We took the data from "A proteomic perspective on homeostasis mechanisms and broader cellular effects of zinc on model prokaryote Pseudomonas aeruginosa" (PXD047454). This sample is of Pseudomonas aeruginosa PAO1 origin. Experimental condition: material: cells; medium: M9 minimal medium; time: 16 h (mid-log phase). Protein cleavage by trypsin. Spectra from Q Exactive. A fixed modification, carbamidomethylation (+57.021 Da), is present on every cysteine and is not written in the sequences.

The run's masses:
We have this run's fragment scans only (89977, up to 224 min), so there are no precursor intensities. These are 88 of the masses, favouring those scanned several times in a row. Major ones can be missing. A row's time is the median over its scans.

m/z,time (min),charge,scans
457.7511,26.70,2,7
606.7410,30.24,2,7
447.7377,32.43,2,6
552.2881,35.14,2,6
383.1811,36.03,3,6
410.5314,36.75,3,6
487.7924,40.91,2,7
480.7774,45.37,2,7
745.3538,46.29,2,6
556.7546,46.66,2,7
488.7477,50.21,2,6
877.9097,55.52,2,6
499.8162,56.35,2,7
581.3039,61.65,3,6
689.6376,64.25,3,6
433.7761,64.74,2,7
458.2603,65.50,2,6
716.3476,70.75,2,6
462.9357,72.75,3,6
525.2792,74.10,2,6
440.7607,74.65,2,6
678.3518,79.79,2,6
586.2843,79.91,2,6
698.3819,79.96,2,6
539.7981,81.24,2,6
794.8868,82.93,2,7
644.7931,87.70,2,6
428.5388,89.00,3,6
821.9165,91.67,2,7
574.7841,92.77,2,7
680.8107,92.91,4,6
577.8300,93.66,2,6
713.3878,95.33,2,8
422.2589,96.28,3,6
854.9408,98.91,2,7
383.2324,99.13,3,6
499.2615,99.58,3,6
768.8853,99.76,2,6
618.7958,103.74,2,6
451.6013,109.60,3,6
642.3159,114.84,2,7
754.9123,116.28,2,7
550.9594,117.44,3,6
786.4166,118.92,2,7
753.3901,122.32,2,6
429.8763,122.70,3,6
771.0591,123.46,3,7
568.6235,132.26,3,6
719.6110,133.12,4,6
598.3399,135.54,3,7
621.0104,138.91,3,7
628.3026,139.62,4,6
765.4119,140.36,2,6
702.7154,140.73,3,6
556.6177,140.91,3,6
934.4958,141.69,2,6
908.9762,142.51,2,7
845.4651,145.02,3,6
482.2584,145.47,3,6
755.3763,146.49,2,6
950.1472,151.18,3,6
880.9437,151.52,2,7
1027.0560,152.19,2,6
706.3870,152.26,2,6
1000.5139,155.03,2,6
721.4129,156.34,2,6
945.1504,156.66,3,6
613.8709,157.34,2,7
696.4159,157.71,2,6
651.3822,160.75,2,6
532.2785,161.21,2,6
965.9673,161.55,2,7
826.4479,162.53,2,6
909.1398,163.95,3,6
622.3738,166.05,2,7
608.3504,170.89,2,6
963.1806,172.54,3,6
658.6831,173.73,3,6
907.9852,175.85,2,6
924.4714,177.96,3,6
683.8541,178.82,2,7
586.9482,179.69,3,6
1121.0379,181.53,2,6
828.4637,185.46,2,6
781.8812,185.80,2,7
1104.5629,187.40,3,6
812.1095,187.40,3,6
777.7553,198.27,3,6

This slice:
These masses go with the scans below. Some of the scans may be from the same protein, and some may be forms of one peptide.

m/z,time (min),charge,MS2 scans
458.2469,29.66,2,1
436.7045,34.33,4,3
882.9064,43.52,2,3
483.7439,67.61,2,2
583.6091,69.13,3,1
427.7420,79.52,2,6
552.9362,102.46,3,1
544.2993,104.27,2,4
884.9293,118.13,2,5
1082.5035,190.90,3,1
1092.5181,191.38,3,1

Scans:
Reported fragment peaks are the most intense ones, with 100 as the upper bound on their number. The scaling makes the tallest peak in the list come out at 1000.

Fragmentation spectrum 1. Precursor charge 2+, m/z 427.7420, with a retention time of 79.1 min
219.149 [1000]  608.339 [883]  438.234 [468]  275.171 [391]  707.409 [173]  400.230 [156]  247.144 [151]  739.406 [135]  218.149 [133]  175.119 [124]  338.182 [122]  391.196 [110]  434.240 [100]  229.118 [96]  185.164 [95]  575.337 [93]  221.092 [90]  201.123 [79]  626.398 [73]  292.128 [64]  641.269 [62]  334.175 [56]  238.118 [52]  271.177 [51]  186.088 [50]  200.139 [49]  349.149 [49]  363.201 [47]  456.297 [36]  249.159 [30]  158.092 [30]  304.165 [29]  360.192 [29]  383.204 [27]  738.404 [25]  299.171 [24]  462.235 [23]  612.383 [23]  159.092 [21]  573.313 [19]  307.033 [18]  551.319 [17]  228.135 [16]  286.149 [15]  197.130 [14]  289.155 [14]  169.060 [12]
Peak annotations:
y2 +AK: 218.15
y3 +G: 275.17
y4 +Y: 438.23
y5 +I: 551.32
y6 +G: 608.34
y7 +V: 707.41
b2 +FV: 247.14
b3 +G: 304.17
y2-H2O: 200.14
y2-NH3: 201.12
a2: 219.15
int(YG): 221.09
int(YGA): 292.13
int(GIY): 334.18
int(GIYG): 391.20
Leading candidate: FVGIYGAK
Confidence: firm
Source protein: Aspartate--tRNA(Asp/Asn) ligase (aspS, Q51422)

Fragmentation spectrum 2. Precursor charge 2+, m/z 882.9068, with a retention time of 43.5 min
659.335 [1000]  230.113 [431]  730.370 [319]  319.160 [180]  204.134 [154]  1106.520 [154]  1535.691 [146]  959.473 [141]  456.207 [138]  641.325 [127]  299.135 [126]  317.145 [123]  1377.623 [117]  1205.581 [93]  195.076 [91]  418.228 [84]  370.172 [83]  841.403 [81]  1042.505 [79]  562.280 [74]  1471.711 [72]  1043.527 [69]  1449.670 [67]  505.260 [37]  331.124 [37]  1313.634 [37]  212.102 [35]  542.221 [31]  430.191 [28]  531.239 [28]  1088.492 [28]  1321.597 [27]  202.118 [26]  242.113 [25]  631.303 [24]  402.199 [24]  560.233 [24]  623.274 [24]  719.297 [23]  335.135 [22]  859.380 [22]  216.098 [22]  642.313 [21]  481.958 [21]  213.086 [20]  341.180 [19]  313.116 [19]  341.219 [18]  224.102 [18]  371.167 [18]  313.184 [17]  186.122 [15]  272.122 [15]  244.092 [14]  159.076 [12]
Peak annotations:
y2 +GK: 204.13
y3 +D: 319.16
y4 +V: 418.23
y5 +S: 505.26
y6 +G: 562.28
y7 +P: 659.34
y8 +A: 730.37
y10 +TQ: 959.47
y11 +M[Oxidation]: 1106.52
y12 +V: 1205.58
y14 +GD: 1377.62
y16 +SA: 1535.69
b2 +TQ: 230.11
b3 +S: 317.15
b6 +AGD: 560.23
y2-H2O: 186.12
y7-H2O: 641.33
y7-NH3: 642.31
y9-NH3: 841.40
y11-H2O: 1088.49
y14-CH4SO: 1313.63
b2-H2O: 212.10
b2-NH3: 213.09
b3-H2O: 299.14
b4-H2O: 370.17
b6-H2O: 542.22
a2: 202.12
int(SA): 159.08
int(QS): 216.10
int(PGS-H2O): 224.10
int(PGS): 242.11
int(AGD): 244.09
int(GDV): 272.12
int(SAGD): 331.12
int(PGSV): 341.18
int(PGSVD): 456.21
Leading candidate: TQSAGDVM[Oxidation]TQAPGSVDGK
Confidence: firm
Source protein: Aspartate--tRNA(Asp/Asn) ligase (aspS, Q51422)

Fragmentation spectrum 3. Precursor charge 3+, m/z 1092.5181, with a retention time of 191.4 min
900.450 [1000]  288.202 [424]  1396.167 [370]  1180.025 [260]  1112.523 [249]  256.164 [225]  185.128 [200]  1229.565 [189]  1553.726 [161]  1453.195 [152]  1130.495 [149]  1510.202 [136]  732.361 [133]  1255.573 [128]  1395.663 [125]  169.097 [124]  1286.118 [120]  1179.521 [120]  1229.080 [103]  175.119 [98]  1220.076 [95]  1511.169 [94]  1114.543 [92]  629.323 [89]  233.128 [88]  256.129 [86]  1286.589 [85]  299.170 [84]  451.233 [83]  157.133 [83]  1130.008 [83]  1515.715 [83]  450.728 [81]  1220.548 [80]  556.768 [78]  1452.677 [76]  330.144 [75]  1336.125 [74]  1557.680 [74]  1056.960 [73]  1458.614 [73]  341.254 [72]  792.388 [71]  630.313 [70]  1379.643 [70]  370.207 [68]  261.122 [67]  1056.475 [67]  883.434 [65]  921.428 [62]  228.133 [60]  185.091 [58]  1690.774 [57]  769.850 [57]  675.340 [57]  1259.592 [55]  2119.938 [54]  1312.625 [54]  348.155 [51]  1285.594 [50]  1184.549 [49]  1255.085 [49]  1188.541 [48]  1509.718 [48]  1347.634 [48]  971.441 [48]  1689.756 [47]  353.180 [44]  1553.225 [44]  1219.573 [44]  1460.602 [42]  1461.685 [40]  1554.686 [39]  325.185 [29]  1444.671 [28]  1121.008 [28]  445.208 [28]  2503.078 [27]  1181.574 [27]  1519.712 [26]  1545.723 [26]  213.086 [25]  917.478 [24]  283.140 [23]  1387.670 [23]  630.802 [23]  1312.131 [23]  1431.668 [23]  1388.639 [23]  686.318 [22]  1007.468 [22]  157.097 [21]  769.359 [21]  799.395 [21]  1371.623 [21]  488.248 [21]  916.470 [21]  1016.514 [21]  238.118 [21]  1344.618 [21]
Peak annotations: -
Leading candidate: none found

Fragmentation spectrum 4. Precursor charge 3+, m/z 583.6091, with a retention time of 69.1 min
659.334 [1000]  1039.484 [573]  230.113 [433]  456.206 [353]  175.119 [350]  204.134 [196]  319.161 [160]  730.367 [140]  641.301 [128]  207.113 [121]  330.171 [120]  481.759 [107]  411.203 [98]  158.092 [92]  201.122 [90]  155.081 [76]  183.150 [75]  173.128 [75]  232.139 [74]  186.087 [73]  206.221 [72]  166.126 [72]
Relative to scan 2, the neutral mass is about 15.99 Da lighter. The peaks in common include that scan's b2, y2, y3, y7 and y8.
Peak annotations:
y2 +GK: 204.13
y3 +D: 319.16
y7: 659.33
y7++: 330.17
y8 +A: 730.37
b2 +TQ: 230.11
int(PG): 155.08
int(PGSVD): 456.21
Leading candidate: TQSAGDVMTQAPGSVDGK
Confidence: good
Source protein: Aspartate--tRNA(Asp/Asn) ligase (aspS, Q51422)

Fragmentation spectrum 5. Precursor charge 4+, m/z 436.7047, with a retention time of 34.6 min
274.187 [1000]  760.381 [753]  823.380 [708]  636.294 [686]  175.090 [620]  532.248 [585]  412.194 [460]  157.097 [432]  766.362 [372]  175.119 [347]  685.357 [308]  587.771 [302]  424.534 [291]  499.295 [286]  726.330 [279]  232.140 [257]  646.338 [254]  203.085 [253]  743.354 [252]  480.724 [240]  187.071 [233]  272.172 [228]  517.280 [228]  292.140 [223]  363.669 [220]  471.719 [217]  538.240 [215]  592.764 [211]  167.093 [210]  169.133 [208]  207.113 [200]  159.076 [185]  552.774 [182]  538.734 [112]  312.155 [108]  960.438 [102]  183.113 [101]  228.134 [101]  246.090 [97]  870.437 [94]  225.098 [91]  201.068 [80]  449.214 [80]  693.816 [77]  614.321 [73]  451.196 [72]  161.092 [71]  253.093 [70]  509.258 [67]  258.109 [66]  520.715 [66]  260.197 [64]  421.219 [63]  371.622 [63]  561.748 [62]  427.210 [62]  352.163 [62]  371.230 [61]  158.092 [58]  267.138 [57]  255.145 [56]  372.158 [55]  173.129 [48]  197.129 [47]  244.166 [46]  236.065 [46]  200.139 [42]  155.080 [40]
Peak annotations: -
Leading candidate: unknown

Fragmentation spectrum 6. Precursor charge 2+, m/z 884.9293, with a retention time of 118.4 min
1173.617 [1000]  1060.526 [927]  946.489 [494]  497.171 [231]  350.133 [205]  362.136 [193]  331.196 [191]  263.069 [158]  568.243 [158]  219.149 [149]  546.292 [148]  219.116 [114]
Peak annotations:
y6: 546.29
y10: 946.49
y11 +N: 1060.53
y12 +L: 1173.62
b3 +AYD: 350.13
b4 +M[Oxidation]: 497.17
int(DM[Oxidation]): 263.07
int(DM[Oxidation]V): 362.14
Leading candidate: AYDM[Oxidation]VLNGTELGGGSIR
Confidence: good
Source protein: Aspartate--tRNA(Asp/Asn) ligase (aspS, Q51422)

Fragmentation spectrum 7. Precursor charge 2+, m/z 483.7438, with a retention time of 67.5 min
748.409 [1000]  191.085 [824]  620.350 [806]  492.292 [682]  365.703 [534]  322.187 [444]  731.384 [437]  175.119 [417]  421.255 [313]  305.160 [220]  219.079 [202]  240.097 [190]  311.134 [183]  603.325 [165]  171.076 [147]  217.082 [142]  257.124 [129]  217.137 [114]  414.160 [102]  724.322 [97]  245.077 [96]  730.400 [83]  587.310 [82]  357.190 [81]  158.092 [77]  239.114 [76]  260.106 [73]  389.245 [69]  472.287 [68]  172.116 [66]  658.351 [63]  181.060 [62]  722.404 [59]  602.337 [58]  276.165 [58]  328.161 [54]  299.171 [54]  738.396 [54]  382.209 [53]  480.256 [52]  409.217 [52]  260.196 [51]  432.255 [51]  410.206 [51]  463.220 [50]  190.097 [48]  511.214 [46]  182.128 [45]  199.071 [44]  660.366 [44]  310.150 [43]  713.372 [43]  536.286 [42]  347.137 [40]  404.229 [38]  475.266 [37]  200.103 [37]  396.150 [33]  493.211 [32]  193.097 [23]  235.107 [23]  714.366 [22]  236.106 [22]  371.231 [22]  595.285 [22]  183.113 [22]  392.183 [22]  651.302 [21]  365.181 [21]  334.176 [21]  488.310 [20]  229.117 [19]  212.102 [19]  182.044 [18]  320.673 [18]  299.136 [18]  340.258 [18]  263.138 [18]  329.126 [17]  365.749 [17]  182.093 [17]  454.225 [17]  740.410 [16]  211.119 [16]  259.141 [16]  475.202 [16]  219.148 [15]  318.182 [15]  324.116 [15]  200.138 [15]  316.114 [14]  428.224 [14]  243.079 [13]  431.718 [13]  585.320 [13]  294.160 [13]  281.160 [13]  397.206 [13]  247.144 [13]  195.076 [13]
Peak annotations:
y1 +R: 175.12
y2 +F: 322.19
y3 +V: 421.26
y4 +A: 492.29
y5 +Q: 620.35
y6 +Q: 748.41
b2 +SM: 219.08
b3 +Q: 347.14
y1-NH3: 158.09
y2-NH3: 305.16
y3-NH3: 404.23
y4-NH3: 475.27
y5-NH3: 603.33
y6-NH3: 731.38
y7-NH3++: 431.72
b3-H2O: 329.13
a2: 191.09
int(QA): 200.10
int(VF-CO): 219.15
int(VF): 247.14
int(QQ): 257.12
int(MQ): 260.11
int(QAV): 299.17
int(AVF): 318.18
int(QQA): 328.16
Leading candidate: SMQQAVFR
Confidence: fair
Could also be: AM[Oxidation]QQAVFR, speculative
The fragments do not clearly separate these candidates.
Source protein: Aspartate--tRNA(Asp/Asn) ligase (aspS, Q51422), if the peptide is right

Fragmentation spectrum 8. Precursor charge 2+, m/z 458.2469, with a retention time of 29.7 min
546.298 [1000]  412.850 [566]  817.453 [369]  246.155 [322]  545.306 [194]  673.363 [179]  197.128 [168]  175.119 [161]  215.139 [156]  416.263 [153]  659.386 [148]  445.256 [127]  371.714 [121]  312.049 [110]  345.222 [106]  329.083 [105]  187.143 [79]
Peak annotations:
y1 +R: 175.12
y2 +A: 246.16
y3 +V: 345.22
y4 +A: 416.26
y5 +E: 545.31
y6 +Q: 673.36
a2: 215.14
Leading candidate: EIQEAVAR
Confidence: firm
Source protein: Beta-alanine--pyruvate aminotransferase (bauA, Q9I700)
Probably mixed in: VGTLTAQAR [z=2] - y4 445.26, y5 546.30, y6 659.39, y8 817.45

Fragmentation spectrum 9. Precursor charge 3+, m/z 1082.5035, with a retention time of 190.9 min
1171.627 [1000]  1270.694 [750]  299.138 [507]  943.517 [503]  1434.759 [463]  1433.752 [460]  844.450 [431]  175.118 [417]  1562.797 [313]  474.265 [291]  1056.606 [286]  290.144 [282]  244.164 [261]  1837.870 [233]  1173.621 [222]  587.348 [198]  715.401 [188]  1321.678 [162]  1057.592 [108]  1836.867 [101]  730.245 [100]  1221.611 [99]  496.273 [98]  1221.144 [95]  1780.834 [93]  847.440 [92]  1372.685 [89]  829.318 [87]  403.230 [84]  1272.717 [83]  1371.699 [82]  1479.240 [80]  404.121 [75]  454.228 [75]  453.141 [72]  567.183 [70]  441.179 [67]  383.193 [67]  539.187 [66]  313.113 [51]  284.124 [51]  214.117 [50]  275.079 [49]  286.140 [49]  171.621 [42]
Peak annotations: -
Leading candidate: not identified

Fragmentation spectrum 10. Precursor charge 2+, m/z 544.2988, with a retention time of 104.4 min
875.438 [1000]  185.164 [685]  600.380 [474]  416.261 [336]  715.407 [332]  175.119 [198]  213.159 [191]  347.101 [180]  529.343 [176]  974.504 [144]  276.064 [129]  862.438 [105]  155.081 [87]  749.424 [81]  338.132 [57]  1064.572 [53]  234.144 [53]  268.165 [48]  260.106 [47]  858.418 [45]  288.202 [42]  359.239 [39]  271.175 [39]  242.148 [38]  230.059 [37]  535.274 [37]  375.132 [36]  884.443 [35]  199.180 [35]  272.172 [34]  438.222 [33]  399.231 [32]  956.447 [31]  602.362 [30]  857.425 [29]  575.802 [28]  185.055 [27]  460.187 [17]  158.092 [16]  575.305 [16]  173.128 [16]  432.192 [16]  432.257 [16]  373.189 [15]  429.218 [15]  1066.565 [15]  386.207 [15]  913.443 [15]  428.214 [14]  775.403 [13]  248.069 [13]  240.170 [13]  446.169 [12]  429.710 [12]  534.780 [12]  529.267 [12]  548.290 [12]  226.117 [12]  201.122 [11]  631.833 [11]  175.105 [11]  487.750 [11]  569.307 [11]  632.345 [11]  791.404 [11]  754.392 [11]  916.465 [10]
Peak annotations:
y1 +R: 175.12
y2 +L: 288.20
y3 +A: 359.24
y4 +G: 416.26
y5 +L: 529.34
y6 +A: 600.38
y7 +D: 715.41
y8 +C: 875.44
y8++: 438.22
y9 +V: 974.50
b2 +IV: 213.16
b3 +C: 373.19
y1-NH3: 158.09
y2-NH3: 271.18
y4-NH3: 399.23
y8-H2O: 857.43
y8-NH3: 858.42
y8-H2O++: 429.22
y8-NH3++: 429.71
a2: 185.16
int(ALG): 242.15
int(CD-CO): 248.07
int(VC): 260.11
int(CD): 276.06
int(CDA): 347.10
int(VCD): 375.13
int(VCDA): 446.17
int(CDAL): 460.19
Leading candidate: IVCDALGALR
Confidence: firm
Source protein: Aspartate--tRNA(Asp/Asn) ligase (aspS, Q51422)

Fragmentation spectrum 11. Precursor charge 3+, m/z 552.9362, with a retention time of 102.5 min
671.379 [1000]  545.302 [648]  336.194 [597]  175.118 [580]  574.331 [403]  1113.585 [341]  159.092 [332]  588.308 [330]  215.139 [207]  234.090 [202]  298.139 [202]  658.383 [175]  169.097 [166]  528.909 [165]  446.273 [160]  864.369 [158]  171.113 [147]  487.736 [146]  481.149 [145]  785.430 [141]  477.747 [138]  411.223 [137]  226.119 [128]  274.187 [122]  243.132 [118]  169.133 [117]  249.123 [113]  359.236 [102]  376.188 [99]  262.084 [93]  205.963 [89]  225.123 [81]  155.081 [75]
Peak annotations:
y1 +R: 175.12
y4 +ALS: 446.27
y6 +GA: 574.33
y7 +P: 671.38
y7++: 336.19
y8 +N: 785.43
b2 +CT: 262.08
a2: 234.09
int(PG): 155.08
int(PA): 169.10
int(EL-CO): 215.14
int(EL-H2O): 225.12
int(PGA): 226.12
int(EL): 243.13
int(PAE): 298.14
int(PAEL): 411.22
Leading candidate: CTPAELEANPGAALSR
Confidence: good
Source protein: Aspartate--tRNA(Asp/Asn) ligase (aspS, Q51422)
Probably mixed in: AVMDKPADATLGELAR [z=3] - b2 171.11, y3 359.24, y5 545.30, y6 658.38, y11 1113.59

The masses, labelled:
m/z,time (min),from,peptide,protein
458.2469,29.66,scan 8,EIQEAVAR,bauA
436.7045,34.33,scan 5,unlabelled,-
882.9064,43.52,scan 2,TQSAGDVM[Oxidation]TQAPGSVDGK,aspS
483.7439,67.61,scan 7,SMQQAVFR (uncertain),"aspS, if the peptide is right"
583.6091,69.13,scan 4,TQSAGDVMTQAPGSVDGK,aspS
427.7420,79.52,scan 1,FVGIYGAK,aspS
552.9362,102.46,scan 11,CTPAELEANPGAALSR,aspS
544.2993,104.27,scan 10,IVCDALGALR,aspS
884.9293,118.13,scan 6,AYDM[Oxidation]VLNGTELGGGSIR,aspS
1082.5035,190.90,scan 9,unlabelled,-
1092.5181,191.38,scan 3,unlabelled,-

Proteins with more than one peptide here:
- Scans 1, 2, 4, 6, 10 and 11: 5 peptides of Aspartate--tRNA(Asp/Asn) ligase (aspS, Q51422). These scans cover residues 343-350, 404-413, 458-490 and 558-575 of its 591 residues. Scan 7 may belong here too.